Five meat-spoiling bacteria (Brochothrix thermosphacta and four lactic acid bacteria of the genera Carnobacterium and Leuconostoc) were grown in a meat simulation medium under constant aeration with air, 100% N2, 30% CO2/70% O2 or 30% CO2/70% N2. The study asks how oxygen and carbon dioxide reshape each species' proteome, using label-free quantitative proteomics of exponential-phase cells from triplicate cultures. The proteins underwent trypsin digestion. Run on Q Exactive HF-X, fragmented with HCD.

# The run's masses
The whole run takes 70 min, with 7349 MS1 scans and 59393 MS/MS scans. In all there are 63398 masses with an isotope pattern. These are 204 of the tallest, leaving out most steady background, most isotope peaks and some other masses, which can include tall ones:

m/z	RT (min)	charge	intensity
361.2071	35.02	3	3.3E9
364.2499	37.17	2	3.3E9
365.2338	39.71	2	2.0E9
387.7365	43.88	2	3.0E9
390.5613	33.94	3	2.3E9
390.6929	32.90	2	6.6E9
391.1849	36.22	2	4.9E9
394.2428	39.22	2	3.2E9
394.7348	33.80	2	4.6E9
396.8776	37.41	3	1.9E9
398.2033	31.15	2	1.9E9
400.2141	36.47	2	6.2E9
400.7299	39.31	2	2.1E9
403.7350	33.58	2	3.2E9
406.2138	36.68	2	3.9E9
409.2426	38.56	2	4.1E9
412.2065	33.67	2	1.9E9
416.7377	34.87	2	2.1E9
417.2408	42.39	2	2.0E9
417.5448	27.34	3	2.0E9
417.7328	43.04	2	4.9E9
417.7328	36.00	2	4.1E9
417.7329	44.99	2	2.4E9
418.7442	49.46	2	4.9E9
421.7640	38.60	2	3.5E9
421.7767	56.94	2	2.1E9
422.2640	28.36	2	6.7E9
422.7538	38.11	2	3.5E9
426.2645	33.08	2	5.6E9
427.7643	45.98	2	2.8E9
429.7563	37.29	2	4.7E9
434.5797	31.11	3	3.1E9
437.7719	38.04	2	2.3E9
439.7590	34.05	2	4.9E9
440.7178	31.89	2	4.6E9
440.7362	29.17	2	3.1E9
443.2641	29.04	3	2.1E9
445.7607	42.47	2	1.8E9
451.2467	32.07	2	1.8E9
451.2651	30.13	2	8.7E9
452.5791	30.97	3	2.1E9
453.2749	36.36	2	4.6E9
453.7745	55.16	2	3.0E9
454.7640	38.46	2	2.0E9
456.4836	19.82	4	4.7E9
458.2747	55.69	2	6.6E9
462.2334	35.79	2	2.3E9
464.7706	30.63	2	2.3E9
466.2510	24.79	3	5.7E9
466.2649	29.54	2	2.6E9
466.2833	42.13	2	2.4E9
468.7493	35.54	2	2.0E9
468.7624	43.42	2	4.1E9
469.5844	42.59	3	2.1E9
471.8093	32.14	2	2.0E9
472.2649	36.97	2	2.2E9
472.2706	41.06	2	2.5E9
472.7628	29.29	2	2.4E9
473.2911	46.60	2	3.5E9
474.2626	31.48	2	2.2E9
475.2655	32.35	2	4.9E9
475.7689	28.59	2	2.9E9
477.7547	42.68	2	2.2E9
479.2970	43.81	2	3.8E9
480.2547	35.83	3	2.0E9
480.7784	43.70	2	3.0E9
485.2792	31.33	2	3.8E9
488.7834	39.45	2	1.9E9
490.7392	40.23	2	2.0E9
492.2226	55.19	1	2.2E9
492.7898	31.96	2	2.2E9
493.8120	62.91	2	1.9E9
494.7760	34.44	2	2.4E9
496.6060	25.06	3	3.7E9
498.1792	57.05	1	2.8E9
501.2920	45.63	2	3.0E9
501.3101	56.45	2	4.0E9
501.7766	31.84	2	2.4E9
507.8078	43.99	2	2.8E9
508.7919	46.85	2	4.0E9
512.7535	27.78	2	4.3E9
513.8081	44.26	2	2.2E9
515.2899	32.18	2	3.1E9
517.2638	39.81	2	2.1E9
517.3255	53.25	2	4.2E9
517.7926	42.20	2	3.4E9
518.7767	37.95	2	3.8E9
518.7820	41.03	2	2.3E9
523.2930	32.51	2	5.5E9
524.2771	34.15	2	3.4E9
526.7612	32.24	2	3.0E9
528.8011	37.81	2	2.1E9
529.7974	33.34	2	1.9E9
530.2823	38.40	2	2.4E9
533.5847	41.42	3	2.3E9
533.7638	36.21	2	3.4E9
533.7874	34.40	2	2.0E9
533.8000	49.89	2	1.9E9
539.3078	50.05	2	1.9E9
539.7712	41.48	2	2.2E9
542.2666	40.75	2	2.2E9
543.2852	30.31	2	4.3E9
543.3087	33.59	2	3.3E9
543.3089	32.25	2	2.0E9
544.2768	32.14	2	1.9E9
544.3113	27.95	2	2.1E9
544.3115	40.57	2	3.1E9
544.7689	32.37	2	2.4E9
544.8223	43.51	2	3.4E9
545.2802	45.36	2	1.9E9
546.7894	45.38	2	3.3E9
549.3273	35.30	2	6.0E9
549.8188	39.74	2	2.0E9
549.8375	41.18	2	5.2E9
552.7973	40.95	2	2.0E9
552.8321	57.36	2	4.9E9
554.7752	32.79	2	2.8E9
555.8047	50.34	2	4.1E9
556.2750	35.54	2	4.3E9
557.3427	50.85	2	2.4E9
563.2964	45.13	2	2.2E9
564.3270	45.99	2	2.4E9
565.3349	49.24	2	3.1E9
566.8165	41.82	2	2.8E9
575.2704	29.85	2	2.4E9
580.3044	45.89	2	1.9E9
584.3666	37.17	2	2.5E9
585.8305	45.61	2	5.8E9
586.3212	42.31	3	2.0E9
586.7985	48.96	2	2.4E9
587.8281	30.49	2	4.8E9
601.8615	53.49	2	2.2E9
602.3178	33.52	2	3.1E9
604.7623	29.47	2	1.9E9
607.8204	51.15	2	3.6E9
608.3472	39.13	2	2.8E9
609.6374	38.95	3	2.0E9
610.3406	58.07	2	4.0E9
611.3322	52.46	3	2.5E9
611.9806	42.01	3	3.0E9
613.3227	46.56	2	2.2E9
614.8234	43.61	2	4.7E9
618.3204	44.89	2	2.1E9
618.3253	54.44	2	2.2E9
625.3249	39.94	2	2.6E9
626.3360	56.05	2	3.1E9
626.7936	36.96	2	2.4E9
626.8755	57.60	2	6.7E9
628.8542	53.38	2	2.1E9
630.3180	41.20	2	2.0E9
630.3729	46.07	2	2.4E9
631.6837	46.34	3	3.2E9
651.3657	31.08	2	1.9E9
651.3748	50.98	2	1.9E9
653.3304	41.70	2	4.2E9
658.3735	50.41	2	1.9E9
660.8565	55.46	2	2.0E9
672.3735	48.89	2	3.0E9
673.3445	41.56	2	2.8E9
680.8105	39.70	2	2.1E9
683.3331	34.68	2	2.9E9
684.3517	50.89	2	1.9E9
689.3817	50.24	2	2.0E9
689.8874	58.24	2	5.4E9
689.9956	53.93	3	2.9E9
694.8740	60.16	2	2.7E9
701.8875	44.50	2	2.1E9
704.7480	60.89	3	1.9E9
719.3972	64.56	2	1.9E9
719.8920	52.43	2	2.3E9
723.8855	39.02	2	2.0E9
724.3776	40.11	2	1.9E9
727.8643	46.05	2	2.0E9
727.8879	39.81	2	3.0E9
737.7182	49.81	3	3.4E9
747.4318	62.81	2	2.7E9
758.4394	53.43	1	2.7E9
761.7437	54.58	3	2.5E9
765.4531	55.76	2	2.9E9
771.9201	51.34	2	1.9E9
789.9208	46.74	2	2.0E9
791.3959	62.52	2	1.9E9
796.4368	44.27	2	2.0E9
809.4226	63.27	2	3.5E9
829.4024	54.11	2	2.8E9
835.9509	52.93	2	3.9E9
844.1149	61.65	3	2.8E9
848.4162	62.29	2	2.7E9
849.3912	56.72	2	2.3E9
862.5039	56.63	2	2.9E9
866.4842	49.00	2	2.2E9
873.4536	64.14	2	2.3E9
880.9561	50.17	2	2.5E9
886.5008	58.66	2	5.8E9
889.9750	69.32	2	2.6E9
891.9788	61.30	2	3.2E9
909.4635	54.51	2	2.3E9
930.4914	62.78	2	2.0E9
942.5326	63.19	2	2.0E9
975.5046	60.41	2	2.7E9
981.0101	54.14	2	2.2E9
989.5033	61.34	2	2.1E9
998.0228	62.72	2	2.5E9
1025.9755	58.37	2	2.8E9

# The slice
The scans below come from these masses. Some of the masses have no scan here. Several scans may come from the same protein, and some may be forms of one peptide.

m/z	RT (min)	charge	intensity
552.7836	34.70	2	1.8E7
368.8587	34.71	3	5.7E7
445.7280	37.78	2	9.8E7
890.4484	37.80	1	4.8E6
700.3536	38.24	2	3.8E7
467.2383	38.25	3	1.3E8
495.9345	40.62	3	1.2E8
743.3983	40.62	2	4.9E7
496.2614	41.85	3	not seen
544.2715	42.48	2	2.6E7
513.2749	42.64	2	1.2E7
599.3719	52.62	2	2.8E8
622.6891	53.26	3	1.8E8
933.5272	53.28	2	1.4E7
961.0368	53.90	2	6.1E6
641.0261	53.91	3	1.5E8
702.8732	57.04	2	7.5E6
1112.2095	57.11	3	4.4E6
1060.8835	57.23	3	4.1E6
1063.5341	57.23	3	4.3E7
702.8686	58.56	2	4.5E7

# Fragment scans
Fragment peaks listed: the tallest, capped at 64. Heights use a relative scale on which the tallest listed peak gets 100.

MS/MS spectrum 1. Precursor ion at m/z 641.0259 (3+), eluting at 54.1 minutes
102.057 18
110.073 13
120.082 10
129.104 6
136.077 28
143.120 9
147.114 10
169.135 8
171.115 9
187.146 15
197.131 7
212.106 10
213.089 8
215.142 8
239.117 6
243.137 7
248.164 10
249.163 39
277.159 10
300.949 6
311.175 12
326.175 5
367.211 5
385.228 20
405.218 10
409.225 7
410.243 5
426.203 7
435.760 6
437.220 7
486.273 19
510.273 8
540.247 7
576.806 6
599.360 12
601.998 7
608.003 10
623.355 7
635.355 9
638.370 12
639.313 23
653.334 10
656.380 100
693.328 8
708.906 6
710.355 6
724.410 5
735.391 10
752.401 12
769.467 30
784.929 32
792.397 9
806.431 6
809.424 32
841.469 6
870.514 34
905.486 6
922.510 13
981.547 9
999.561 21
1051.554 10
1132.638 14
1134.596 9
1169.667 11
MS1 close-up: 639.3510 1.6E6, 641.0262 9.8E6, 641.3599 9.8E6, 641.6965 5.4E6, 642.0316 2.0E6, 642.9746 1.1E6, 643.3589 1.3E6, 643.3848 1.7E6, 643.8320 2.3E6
Putative IDs:
#1 VPNVDNIGLETLGLTHTK (prob. 0.85)
#2 PVNVDNIGLETLGLTHTK (prob. 0.10)
From: Similar to glutathione reductase (C122C_1050, A0ABM9V4M6)
Peak identities, taking the likeliest candidate:
102.057,Imm-E
110.073,Imm-H
129.104,y1-H2O
143.120,int(IG-CO)
147.114,y1
169.135,a2
171.115,int(IG)
187.146,int(TL-CO)
197.131,b2
212.106,int(PN)
215.142,int(TL)
239.117,int(TH)
243.137,int(LE)
248.164,y2
311.175,b3
367.211,y3-H2O
385.228,y3
409.225,int(GLTH)
410.243,b4
426.203,int(PNVD)
435.760,y8++
486.273,y4
540.247,int(PNVDN)
599.360,y5
608.003,y17+++
635.355,precursor-NH3+++
638.370,y6-H2O
639.313,b6
653.334,int(PNVDNI)
656.380,y6
724.410,a7
752.401,b7
769.467,y7
792.397,b8-NH3
809.424,b8
870.514,y8
905.486,b9-NH3
922.510,b9
981.547,y9-H2O
999.561,y9
1051.554,b10
1134.596,b11-H2O
1169.667,y11

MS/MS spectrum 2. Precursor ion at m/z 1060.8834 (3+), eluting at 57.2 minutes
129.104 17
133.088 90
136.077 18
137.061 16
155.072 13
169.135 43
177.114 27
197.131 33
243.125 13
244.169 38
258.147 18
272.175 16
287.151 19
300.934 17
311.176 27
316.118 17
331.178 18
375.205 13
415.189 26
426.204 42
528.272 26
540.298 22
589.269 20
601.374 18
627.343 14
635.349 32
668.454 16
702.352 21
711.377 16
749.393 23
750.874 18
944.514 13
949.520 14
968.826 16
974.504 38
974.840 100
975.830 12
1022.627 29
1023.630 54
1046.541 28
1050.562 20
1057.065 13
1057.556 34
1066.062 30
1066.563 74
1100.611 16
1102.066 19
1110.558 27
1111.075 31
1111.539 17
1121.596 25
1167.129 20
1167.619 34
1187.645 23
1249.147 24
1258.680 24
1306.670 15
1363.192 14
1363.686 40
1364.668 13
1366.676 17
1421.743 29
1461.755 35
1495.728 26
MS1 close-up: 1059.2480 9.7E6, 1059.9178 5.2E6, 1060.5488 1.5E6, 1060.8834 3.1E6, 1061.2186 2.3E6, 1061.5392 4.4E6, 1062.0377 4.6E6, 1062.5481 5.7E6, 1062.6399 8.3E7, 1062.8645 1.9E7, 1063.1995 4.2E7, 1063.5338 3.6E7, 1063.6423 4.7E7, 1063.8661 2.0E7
Putative IDs:
#1 SGIPVNDYLQ(deam)TNIDNIYASGDVIDKTQPK with an M+1 precursor (prob. 0.35)
#2 SGIPVNDYLQTN(deam)IDNIYASGDVIDKTQPK with an M+1 precursor (prob. 0.15)
#3 SGIPVNDYLQTNIDN(deam)IYASGDVIDKTQPK with an M+1 precursor (prob. 0.15)
#4 SGIPVNDYLQTNIDNIYASGDVIDKTQPK with an M+2 precursor (prob. 0.15)
#5 anything else (prob. 0.20)
From: Similar to glutathione reductase (C122C_1050, A0ABM9V4M6)
Peak identities, taking the likeliest candidate:
129.104,y1-H2O
136.077,Imm-Y
244.169,y2
258.147,b3
601.374,y5
711.377,y13++
1046.541,y19++
1100.611,y10
1102.066,y20-H2O++
1111.075,y20++
1167.619,y21++
1187.645,y11
1249.147,y22++
1258.680,y12
1306.670,y23++
1363.686,y24++
1421.743,y13
1461.755,y26++

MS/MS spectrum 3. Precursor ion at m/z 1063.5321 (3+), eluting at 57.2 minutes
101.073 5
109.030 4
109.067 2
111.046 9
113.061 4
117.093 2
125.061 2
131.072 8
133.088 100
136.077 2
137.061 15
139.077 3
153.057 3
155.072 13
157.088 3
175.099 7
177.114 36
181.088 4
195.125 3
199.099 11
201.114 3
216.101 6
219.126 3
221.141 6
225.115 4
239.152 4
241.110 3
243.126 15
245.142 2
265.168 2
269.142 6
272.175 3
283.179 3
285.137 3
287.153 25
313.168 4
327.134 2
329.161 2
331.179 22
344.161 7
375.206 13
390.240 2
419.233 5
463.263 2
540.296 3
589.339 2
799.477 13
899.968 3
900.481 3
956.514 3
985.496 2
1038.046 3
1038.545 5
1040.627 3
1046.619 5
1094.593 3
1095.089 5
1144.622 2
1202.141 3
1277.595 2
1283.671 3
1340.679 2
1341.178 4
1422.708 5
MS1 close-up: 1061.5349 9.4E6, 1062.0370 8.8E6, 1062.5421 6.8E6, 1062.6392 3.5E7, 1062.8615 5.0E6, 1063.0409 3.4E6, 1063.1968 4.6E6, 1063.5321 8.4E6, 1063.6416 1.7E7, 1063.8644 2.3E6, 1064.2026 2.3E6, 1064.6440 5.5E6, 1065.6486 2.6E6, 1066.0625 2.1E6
Putative IDs:
#1 TNQYDYDVLYLGSGHGTFDGAIPLAQSGVK with an M+2 precursor (prob. 0.90)
From: Similar to glutathione reductase (C122C_1050, A0ABM9V4M6)
Peak identities:
101.073,Imm-Q
136.077,Imm-Y
216.101,b2
327.134,b3-NH3
344.161,b3
390.240,y4
589.339,y6
799.477,y8
899.968,y19++
956.514,y20++
1038.046,y21++
1038.545,y21++ isotope
1040.627,y11
1094.593,y22++
1095.089,y22++ isotope
1340.679,y26++
1341.178,y26++ isotope

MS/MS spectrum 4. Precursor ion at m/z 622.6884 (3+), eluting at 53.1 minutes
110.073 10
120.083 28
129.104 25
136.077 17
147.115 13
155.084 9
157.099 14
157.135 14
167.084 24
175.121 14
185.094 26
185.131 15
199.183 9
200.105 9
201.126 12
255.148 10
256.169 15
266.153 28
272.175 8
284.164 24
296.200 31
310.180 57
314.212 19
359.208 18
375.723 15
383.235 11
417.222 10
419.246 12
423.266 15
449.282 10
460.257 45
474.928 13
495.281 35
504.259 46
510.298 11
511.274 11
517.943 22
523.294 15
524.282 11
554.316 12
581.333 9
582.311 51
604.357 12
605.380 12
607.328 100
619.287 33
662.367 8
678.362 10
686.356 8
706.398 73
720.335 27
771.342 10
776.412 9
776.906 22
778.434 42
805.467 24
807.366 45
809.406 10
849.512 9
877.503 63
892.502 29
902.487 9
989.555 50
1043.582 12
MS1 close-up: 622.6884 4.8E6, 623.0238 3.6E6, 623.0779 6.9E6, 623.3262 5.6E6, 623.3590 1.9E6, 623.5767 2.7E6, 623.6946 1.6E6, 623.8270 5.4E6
Putative IDs:
#1 APIHYPVVPSVVFTSPR (prob. 0.99)
From: Similar to glutathione reductase (C122C_1050, A0ABM9V4M6)
Peak identities:
110.073,Imm-H
120.083,Imm-F
136.077,Imm-Y
157.099,int(PS-CO)
167.084,int(PS-H2O)
175.121,y1
185.094,int(PS)
255.148,y2-NH3
266.153,int(VPS-H2O)
272.175,y2
284.164,int(VPS)
296.200,int(PVV)
359.208,y3
383.235,int(VVPS)
419.246,b4
460.257,y4
495.281,y9++
511.274,int(PIHY)
554.316,a5
582.311,b5
607.328,y5
706.398,y6
778.434,b7
805.467,y7
849.512,a8
877.503,b8
892.502,y8
989.555,y9
1043.582,b10-H2O
Another precursor seems to contribute: QALIDYLKPHFNELSTDSQNR [z=4] - b2 200.105, y4 504.259, y5 619.287, y6 720.335, y7 807.366

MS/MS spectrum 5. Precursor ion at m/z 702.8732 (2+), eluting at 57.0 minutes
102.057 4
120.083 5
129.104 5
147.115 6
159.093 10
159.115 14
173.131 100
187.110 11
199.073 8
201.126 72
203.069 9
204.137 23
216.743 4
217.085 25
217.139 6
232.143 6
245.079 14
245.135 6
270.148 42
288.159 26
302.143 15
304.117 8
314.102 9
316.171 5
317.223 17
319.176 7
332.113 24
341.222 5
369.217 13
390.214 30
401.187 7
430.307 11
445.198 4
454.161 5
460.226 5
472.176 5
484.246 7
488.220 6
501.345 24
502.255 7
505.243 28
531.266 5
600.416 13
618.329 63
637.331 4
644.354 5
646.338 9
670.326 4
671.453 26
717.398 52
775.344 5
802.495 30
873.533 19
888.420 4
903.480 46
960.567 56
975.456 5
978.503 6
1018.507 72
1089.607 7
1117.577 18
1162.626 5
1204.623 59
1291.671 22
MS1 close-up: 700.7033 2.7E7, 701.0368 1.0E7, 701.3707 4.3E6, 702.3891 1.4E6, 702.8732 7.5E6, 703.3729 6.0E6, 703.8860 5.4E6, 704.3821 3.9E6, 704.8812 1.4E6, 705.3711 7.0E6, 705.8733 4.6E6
Putative IDs:
#1 SLSVDWVLDASGR (prob. 0.90)
From: Similar to glutathione reductase (C122C_1050, A0ABM9V4M6)
Peak identities:
159.093,Imm-W
159.115,int(SV-CO)
173.131,a2
187.110,int(SV)
201.126,b2
232.143,y2
270.148,b3-H2O
288.159,b3
319.176,y3
369.217,b4-H2O
390.214,y4
401.187,int(VDW)
484.246,b5-H2O
488.220,y5-NH3
502.255,b5
505.243,y5
618.329,y6
670.326,b6-H2O
717.398,y7
903.480,y8
1018.507,y9
1117.577,y10

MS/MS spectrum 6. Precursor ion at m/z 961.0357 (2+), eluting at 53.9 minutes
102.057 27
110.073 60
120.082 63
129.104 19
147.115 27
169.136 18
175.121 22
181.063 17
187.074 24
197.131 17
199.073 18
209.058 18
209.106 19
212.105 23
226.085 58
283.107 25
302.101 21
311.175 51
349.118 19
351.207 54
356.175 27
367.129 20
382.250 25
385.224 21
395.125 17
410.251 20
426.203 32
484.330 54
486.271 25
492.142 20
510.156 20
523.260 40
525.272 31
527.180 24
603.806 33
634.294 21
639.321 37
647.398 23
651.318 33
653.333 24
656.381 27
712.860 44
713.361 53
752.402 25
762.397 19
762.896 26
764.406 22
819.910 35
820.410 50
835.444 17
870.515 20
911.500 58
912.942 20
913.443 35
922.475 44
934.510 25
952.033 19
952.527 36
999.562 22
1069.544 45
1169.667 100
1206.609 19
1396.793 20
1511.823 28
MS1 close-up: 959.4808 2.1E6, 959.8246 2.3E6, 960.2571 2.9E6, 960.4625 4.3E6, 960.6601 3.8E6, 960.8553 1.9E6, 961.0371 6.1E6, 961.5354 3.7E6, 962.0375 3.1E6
Same neutral mass as scan 1, at another charge and at about the same time. Recurring here: that scan's b7, y1, y3, y4, y6, y8, y9 and y11.
Putative IDs:
#1 VPNVDNIGLETLGLTHTK (prob. 0.99)
From: Similar to glutathione reductase (C122C_1050, A0ABM9V4M6)
Peak identities:
102.057,Imm-E
110.073,Imm-H
129.104,y1-H2O
147.115,y1
169.136,a2
197.131,b2
311.175,b3
385.224,y3
426.203,int(PNVD)
486.271,y4
525.272,b5
639.321,b6
653.333,int(PNVDNI)
656.381,y6
752.402,b7
870.515,y8
911.500,y17++
952.033,precursor-H2O++
952.527,precursor-NH3++
999.562,y9
1169.667,y11
1396.793,y13
1511.823,y14

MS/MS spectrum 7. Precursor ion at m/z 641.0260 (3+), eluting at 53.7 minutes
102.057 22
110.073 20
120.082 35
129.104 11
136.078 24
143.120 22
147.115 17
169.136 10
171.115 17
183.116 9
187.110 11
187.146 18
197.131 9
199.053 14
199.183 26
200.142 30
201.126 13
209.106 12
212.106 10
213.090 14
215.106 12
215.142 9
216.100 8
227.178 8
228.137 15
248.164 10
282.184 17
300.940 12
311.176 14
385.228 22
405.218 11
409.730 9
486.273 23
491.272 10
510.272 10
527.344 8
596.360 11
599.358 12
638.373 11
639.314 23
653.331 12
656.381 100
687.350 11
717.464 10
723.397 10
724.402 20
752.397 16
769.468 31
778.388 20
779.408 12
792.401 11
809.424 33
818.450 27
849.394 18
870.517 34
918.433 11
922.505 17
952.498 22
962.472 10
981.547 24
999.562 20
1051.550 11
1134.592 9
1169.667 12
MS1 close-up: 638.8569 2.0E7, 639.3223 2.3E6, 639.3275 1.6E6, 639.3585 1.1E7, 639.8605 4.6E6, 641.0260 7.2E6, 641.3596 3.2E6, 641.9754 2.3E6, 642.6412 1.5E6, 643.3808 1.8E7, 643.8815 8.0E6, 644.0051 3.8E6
The same precursor as scan 1 and at about the same time. Shared peaks include that scan's y3, y4, y5, y6, y7, y8, y9 and y11.
Putative IDs:
#1 VPNVDNIGLETLGLTHTK (prob. 0.95)
From: Similar to glutathione reductase (C122C_1050, A0ABM9V4M6)
Peak identities:
102.057,Imm-E
110.073,Imm-H
129.104,y1-H2O
143.120,int(IG-CO)
147.115,y1
169.136,a2
171.115,int(IG)
187.110,int(VD-CO)
187.146,int(TL-CO)
197.131,b2
200.142,int(NI-CO)
212.106,int(PN)
215.106,int(VD)
215.142,int(TL)
228.137,int(NI)
248.164,y2
311.176,b3
385.228,y3
486.273,y4
491.272,y9-H2O++
599.358,y5
638.373,y6-H2O
639.314,b6
653.331,int(PNVDNI)
656.381,y6
724.402,a7
752.397,b7
769.468,y7
792.401,b8-NH3
809.424,b8
870.517,y8
922.505,b9
981.547,y9-H2O
999.562,y9
1051.550,b10
1134.592,b11-H2O
1169.667,y11

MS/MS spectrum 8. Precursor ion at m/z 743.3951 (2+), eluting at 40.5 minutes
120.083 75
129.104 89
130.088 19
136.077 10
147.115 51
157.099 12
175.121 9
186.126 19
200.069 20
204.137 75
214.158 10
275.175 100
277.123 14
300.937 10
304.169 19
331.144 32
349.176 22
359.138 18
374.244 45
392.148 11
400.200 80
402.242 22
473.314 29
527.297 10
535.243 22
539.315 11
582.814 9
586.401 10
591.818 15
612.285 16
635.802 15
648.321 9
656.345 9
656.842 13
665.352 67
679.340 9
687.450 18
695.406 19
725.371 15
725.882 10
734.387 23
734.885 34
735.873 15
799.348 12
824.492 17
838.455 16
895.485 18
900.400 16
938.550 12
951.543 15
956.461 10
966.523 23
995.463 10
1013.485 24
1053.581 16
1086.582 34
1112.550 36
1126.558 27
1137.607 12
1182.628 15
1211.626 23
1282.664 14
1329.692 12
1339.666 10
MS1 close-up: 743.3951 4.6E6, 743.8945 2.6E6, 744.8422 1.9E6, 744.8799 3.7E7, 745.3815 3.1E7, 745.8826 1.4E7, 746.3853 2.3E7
Putative IDs:
#1 GVFEDNHTIVVAGK (prob. 0.99)
From: Similar to glutathione reductase (C122C_1050, A0ABM9V4M6)
Peak identities:
120.083,Imm-F
129.104,a2
130.088,y1-NH3
147.115,y1
157.099,b2
186.126,y2-H2O
204.137,y2
275.175,y3
277.123,int(FE)
304.169,b3
374.244,y4
392.148,int(FED)
473.314,y5
527.297,y10++
582.814,y11-H2O++
586.401,y6
591.818,y11++
656.345,y12-H2O++
656.842,y12-NH3++
665.352,y12++
687.450,y7
734.387,precursor-H2O++
734.885,precursor-NH3++
799.348,b7
900.400,b8
938.550,y9
995.463,b9-H2O
1013.485,b9
1053.581,y10
1112.550,b10
1182.628,y11
1211.626,b11
1282.664,b12
1329.692,y12

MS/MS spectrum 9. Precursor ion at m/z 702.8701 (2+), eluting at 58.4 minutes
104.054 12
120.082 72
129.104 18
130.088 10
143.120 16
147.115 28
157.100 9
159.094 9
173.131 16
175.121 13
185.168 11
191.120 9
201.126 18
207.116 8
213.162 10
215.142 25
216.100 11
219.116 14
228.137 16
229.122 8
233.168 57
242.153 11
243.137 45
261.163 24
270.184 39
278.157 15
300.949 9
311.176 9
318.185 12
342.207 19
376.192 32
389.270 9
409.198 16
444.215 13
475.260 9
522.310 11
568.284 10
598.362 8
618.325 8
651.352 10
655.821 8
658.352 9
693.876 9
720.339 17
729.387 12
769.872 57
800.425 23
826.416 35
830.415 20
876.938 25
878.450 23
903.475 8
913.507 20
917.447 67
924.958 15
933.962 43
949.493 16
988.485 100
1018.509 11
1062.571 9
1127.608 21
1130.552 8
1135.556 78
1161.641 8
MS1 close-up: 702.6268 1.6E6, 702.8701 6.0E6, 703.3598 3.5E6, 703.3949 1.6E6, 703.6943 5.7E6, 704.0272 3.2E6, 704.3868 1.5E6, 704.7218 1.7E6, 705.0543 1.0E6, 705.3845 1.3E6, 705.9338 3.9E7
Same precursor as scan 5. Shared peaks include scan 5's b2, y6, y8 and y9.
Putative IDs:
#1 SLSVDWVLDASGR (prob. 0.90)
From: Similar to glutathione reductase (C122C_1050, A0ABM9V4M6)
Peak identities:
159.094,Imm-W
173.131,a2
175.121,y1
201.126,b2
618.325,y6
903.475,y8
1018.509,y9

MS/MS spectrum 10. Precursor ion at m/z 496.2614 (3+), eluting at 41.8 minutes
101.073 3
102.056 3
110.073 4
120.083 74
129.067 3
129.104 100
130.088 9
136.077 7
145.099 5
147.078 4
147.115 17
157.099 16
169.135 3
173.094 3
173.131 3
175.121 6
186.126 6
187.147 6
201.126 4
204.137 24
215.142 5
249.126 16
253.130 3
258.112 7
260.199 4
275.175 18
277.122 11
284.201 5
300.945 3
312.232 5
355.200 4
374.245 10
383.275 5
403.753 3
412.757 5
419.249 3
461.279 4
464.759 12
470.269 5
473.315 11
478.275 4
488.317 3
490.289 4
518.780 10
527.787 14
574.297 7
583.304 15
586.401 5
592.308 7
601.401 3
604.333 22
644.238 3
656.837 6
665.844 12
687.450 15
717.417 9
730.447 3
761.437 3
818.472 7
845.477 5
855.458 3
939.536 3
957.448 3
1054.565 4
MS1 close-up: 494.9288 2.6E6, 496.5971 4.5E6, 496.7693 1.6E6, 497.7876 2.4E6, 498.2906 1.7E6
Relative to scan 8, the neutral mass is about 0.99 Da heavier. The peaks in common include scan 8's b2, y1, y2, y3, y4, y5, y6 and y7. Shifted by that mass, divided by the ion's charge: scan 8's y9 to 939.536, y10 to 1054.565, y10++ to 527.787, y11++ to 592.308, y12++ to 665.844.
Putative IDs:
#1 GVFEDN(deam)HTIVVAGK (prob. 0.99)
From: Similar to glutathione reductase (C122C_1050, A0ABM9V4M6)
Peak identities:
101.073,int(AG-CO)
102.056,Imm-E
110.073,Imm-H
120.083,Imm-F
129.067,int(AG)
129.104,a2
130.088,y1-NH3
147.115,y1
157.099,b2
186.126,y2-H2O
187.147,int(TI-CO)
204.137,y2
215.142,int(TI)
249.126,int(FE-CO)
275.175,y3
277.122,int(FE)
312.232,int(IVV)
374.245,y4
403.753,y8-H2O++
412.757,y8++
470.269,y9++
473.315,y5
518.780,y10-H2O++
527.787,y10++
583.304,y11-H2O++
586.401,y6
592.308,y11++
656.837,y12-H2O++
665.844,y12++
687.450,y7
939.536,y9
1054.565,y10

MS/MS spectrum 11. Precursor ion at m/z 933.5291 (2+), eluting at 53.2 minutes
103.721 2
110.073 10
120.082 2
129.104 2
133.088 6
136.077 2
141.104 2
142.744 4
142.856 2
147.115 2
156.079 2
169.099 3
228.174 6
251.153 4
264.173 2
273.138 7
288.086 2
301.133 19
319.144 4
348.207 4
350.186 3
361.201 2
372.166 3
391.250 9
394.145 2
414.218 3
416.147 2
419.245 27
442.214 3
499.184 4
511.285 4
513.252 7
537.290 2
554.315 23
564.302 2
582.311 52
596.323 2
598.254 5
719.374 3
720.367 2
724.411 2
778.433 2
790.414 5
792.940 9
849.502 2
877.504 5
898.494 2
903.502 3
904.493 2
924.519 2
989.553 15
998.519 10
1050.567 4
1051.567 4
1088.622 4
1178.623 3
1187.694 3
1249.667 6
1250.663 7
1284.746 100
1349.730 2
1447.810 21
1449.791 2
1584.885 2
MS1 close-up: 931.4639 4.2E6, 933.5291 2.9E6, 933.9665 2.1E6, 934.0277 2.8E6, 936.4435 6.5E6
The same neutral mass as scan 4, at another charge and at about the same time. Recurring here: scan 4's b4, b5, b7, b8 and y9.
Putative IDs:
#1 APIHYPVVPSVVFTSPR (prob. 0.90)
From: Similar to glutathione reductase (C122C_1050, A0ABM9V4M6)
Peak identities:
110.073,Imm-H
120.082,Imm-F
136.077,Imm-Y
141.104,a2
169.099,b2
251.153,int(IH)
264.173,b3-H2O
273.138,int(HY-CO)
301.133,int(HY)
348.207,int(PIH)
391.250,a4
414.218,int(IHY)
419.245,b4
554.315,a5
564.302,b5-H2O
582.311,b5
724.411,y13++
778.433,b7
792.940,y14++
877.504,b8
924.519,precursor-H2O++
989.553,y9
1088.622,y10
1187.694,y11
1284.746,y12
1447.810,y13
1584.885,y14

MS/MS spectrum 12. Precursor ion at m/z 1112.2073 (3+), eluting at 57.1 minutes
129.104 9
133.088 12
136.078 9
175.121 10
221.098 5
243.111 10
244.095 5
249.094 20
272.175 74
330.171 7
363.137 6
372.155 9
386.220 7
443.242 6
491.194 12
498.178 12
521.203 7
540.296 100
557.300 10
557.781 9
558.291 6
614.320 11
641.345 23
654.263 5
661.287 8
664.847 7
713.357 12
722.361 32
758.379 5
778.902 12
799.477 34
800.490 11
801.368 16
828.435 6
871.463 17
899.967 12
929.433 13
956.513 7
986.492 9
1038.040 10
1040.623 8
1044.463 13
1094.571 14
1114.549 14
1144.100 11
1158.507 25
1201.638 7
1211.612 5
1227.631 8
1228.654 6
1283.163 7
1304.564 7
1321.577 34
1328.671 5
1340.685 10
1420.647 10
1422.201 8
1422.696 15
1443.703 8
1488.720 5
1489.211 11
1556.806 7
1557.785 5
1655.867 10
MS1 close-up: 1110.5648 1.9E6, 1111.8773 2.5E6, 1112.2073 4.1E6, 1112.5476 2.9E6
Putative IDs:
#1 M(ox)TNQYDYDVLYLGSGHGTFDGAIPLAQSGVK with an M+1 precursor (prob. 0.90)
From: Similar to glutathione reductase (C122C_1050, A0ABM9V4M6)
Peak identities:
129.104,y1-H2O
136.078,Imm-Y
221.098,a2
244.095,int(DGA)
249.094,b2
363.137,b3
491.194,b4
521.203,int(NQYD)
654.263,b5
799.477,y8
871.463,y18++
899.967,y19++
956.513,y20++
1038.040,y21++
1040.623,y11
1094.571,y22++
1201.638,y24++
1283.163,y25++
1340.685,y26++
1422.201,y27++
1422.696,y27++ isotope

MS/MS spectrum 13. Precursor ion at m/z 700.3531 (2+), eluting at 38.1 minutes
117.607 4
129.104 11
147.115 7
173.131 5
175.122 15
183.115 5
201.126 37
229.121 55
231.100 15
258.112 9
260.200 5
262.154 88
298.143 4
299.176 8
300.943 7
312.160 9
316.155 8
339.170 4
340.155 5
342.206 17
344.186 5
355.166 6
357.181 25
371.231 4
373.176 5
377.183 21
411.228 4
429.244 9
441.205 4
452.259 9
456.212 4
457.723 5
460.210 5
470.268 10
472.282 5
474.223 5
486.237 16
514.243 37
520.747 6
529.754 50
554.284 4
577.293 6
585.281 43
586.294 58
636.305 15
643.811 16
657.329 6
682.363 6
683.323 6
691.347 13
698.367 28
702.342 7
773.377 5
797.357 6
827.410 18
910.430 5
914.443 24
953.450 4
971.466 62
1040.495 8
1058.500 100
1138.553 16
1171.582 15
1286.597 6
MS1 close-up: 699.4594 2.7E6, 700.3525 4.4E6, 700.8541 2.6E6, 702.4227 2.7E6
Putative IDs:
#1 LDISGSELAHDSR (prob. 0.99)
From: Similar to glutathione reductase (C122C_1050, A0ABM9V4M6)
Peak identities:
175.122,y1
201.126,a2
229.121,b2
262.154,y2
298.143,int(DIS-H2O)
316.155,int(DIS)
342.206,b3
373.176,int(DISG)
377.183,y3
411.228,b4-H2O
429.244,b4
457.723,y8++
486.237,y9++
514.243,y4
520.747,y10-H2O++
529.754,y10++
577.293,y11-H2O++
585.281,y5
586.294,y11++
643.811,y12++
691.347,precursor-H2O++
698.367,y6
702.342,b7
827.410,y7
914.443,y8
953.450,y9-H2O
971.466,y9
1040.495,y10-H2O
1058.500,y10
1138.553,b11
1171.582,y11

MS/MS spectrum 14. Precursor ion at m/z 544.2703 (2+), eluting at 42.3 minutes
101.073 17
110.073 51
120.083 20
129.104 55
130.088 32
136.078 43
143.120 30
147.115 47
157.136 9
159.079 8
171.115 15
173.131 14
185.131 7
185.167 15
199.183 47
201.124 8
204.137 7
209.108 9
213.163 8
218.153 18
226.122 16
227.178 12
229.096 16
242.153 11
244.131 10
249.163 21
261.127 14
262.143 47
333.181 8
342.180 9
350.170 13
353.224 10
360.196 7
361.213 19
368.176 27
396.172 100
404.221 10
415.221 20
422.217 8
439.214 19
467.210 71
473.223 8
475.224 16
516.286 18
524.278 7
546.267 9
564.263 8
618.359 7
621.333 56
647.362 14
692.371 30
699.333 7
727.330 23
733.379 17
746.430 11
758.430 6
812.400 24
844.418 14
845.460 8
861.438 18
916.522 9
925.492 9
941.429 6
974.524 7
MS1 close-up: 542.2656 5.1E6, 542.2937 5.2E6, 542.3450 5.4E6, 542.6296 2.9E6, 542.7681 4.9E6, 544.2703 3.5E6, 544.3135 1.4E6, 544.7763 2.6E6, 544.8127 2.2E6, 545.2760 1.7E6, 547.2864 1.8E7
Putative IDs:
#1 (pyro)-QFHAPYVDK (prob. 0.99)
From: Similar to glutathione reductase (C122C_1050, A0ABM9V4M6)
Peak identities:
101.073,Imm-Q
110.073,Imm-H
120.083,Imm-F
129.104,y1-H2O
130.088,y1-NH3
136.078,Imm-Y
147.115,y1
209.108,int(HA)
244.131,y2-H2O
261.127,int(PY)
262.143,y2
360.196,int(PYV)
361.213,y3
368.176,a3
396.172,b3
415.221,y7++
439.214,a4
467.210,b4
475.224,int(PYVD)
524.278,y4
564.263,b5
621.333,y5
692.371,y6
699.333,a6
727.330,b6
812.400,y7-NH3
941.429,b8
Another precursor seems to contribute: LLQDTLADAK [z=2] - y2 218.153, b2 227.178, y3 333.181, y4 404.221, y7 733.379, y8 861.438, y9 974.524

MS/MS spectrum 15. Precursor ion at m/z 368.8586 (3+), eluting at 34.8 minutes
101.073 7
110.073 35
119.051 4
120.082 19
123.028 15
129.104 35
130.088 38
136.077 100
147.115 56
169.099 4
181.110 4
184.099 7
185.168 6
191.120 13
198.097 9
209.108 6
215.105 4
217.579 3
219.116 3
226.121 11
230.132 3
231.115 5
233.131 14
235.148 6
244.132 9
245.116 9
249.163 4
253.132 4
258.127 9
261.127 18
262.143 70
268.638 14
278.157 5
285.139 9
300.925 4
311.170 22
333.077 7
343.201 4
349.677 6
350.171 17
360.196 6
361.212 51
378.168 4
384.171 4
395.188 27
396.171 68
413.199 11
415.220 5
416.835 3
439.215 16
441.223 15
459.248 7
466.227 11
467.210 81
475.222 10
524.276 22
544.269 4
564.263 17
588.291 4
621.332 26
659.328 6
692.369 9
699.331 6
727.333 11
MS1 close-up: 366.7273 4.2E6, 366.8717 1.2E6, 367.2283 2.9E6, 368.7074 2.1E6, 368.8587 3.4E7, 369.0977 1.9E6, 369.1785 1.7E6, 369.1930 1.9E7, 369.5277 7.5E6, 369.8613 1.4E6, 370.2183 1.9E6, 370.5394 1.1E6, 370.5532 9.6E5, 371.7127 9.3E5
Against scan 14, the neutral mass is about 17.03 Da heavier. Recurring here: scan 14's y1, y2, y3, y4, y5, y6 and y7++. Shifted by that mass: scan 14's b3 to 413.199.
Putative IDs:
#1 QFHAPYVDK (prob. 0.99)
From: Similar to glutathione reductase (C122C_1050, A0ABM9V4M6)
Peak identities:
101.073,a1
110.073,Imm-H
120.082,Imm-F
129.104,y1-H2O
130.088,y1-NH3
136.077,Imm-Y
147.115,y1
169.099,int(AP)
181.110,y3++
198.097,b3-H2O++
209.108,int(HA)
215.105,int(VD)
233.131,int(PY-CO)
244.132,y2-H2O
245.116,y2-NH3
258.127,b2-H2O
261.127,int(PY)
262.143,y2
285.139,int(FH)
311.170,y5++
343.201,y3-H2O
360.196,int(PYV)
361.212,y3
378.168,int(YVD)
395.188,b3-H2O
396.171,b3-NH3
413.199,b3
415.220,y7++
466.227,b4-H2O
467.210,b4-NH3
475.222,int(PYVD)
524.276,y4
564.263,b5-NH3
621.332,y5
692.369,y6
727.333,b6-NH3

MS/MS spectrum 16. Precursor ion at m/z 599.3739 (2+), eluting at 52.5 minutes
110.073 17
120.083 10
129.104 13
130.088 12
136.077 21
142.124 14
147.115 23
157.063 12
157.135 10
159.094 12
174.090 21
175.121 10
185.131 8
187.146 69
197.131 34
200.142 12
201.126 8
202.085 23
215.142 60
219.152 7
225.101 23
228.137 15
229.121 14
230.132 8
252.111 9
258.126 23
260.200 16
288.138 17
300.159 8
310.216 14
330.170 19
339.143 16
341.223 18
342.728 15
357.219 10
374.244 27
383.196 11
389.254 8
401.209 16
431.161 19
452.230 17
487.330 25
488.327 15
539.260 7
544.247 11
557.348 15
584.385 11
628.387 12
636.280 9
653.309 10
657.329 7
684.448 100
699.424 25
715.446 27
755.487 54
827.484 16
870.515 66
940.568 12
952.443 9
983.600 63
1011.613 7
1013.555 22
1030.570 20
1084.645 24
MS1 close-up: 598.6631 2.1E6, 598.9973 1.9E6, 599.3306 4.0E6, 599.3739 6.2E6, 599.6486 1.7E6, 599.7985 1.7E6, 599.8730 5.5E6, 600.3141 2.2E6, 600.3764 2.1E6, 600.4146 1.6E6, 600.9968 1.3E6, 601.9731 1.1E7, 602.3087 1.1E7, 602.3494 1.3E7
Putative IDs:
#1 ITLDAPVVLTR (prob. 0.99)
From: Similar to glutathione reductase (C122C_1050, A0ABM9V4M6)
Peak identities:
175.121,y1
187.146,a2
197.131,b2-H2O
201.126,int(LD-CO)
215.142,b2
229.121,int(LD)
300.159,int(LDA)
310.216,b3-H2O
330.170,int(TLD)
342.728,y6++
383.196,int(DAPV)
389.254,y3
401.209,int(TLDA)
488.327,y4
684.448,y6
755.487,y7
870.515,y8
983.600,y9
1084.645,y10

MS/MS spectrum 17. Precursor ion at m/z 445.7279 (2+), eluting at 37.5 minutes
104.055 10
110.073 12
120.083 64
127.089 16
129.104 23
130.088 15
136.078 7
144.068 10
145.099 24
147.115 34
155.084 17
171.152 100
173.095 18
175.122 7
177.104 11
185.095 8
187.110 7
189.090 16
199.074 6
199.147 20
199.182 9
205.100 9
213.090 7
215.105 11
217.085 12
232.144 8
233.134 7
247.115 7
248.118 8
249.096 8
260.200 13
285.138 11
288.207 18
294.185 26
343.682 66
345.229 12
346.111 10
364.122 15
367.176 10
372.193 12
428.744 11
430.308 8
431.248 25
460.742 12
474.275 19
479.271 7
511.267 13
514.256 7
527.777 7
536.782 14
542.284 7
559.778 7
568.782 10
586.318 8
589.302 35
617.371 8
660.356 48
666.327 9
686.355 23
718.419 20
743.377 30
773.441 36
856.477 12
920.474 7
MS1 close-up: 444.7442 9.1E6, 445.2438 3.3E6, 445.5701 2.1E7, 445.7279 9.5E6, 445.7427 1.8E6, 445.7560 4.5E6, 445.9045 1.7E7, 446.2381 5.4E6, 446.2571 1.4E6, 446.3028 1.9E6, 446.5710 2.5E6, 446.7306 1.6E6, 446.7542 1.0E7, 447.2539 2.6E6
Putative IDs:
#1 FGPDEIGR (prob. 0.99)
From: Similar to glutathione reductase (C122C_1050, A0ABM9V4M6)
Peak identities:
120.083,Imm-F
175.122,y1
177.104,a2
205.100,b2
232.144,y2
343.682,y6++
345.229,y3
372.193,y7++
474.275,y4
589.302,y5
686.355,y6
743.377,y7
Another precursor seems to contribute: VVDTM(ox)ITQHFK [z=3] - y1 147.115, b2 199.147, y2 294.185, y3 431.248, y5 660.356, y6 773.441, y7 920.474

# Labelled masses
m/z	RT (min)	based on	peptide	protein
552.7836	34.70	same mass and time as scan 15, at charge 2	QFHAPYVDK	Similar to glutathione reductase (A0ABM9V4M6)
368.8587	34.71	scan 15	QFHAPYVDK	Similar to glutathione reductase (A0ABM9V4M6)
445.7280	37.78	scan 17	FGPDEIGR	Similar to glutathione reductase (A0ABM9V4M6)
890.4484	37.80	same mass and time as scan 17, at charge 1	FGPDEIGR	Similar to glutathione reductase (A0ABM9V4M6)
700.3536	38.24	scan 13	LDISGSELAHDSR	Similar to glutathione reductase (A0ABM9V4M6)
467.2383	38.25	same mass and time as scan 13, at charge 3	LDISGSELAHDSR	Similar to glutathione reductase (A0ABM9V4M6)
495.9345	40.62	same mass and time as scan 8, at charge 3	GVFEDNHTIVVAGK	Similar to glutathione reductase (A0ABM9V4M6)
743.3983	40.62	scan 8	GVFEDNHTIVVAGK	Similar to glutathione reductase (A0ABM9V4M6)
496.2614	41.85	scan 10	GVFEDN(deam)HTIVVAGK	Similar to glutathione reductase (A0ABM9V4M6)
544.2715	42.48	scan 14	(pyro)-QFHAPYVDK	Similar to glutathione reductase (A0ABM9V4M6)
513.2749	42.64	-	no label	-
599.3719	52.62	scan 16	ITLDAPVVLTR	Similar to glutathione reductase (A0ABM9V4M6)
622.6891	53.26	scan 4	APIHYPVVPSVVFTSPR	Similar to glutathione reductase (A0ABM9V4M6)
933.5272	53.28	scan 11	APIHYPVVPSVVFTSPR	Similar to glutathione reductase (A0ABM9V4M6)
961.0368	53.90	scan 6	VPNVDNIGLETLGLTHTK	Similar to glutathione reductase (A0ABM9V4M6)
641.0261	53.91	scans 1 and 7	VPNVDNIGLETLGLTHTK	Similar to glutathione reductase (A0ABM9V4M6)
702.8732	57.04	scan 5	SLSVDWVLDASGR	Similar to glutathione reductase (A0ABM9V4M6)
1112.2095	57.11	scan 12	M(ox)TNQYDYDVLYLGSGHGTFDGAIPLAQSGVK with an M+1 precursor	Similar to glutathione reductase (A0ABM9V4M6)
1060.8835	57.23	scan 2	SGIPVNDYLQ(deam)TNIDNIYASGDVIDKTQPK with an M+1 precursor (uncertain)	Similar to glutathione reductase (A0ABM9V4M6)
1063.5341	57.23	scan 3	TNQYDYDVLYLGSGHGTFDGAIPLAQSGVK with an M+2 precursor	Similar to glutathione reductase (A0ABM9V4M6)
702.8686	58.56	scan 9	SLSVDWVLDASGR	Similar to glutathione reductase (A0ABM9V4M6)

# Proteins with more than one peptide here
- Scans 1, 2, 3, 4, 5, 6, 7, 8, 9, 10, 11, 12, 13, 14, 15, 16 and 17: 11 peptides of Similar to glutathione reductase (C122C_1050, A0ABM9V4M6). These scans cover residues 1-31, 53-63, 114-127, 145-157, 204-212, 249-308, 330-346 and 420-427 of its 443 residues.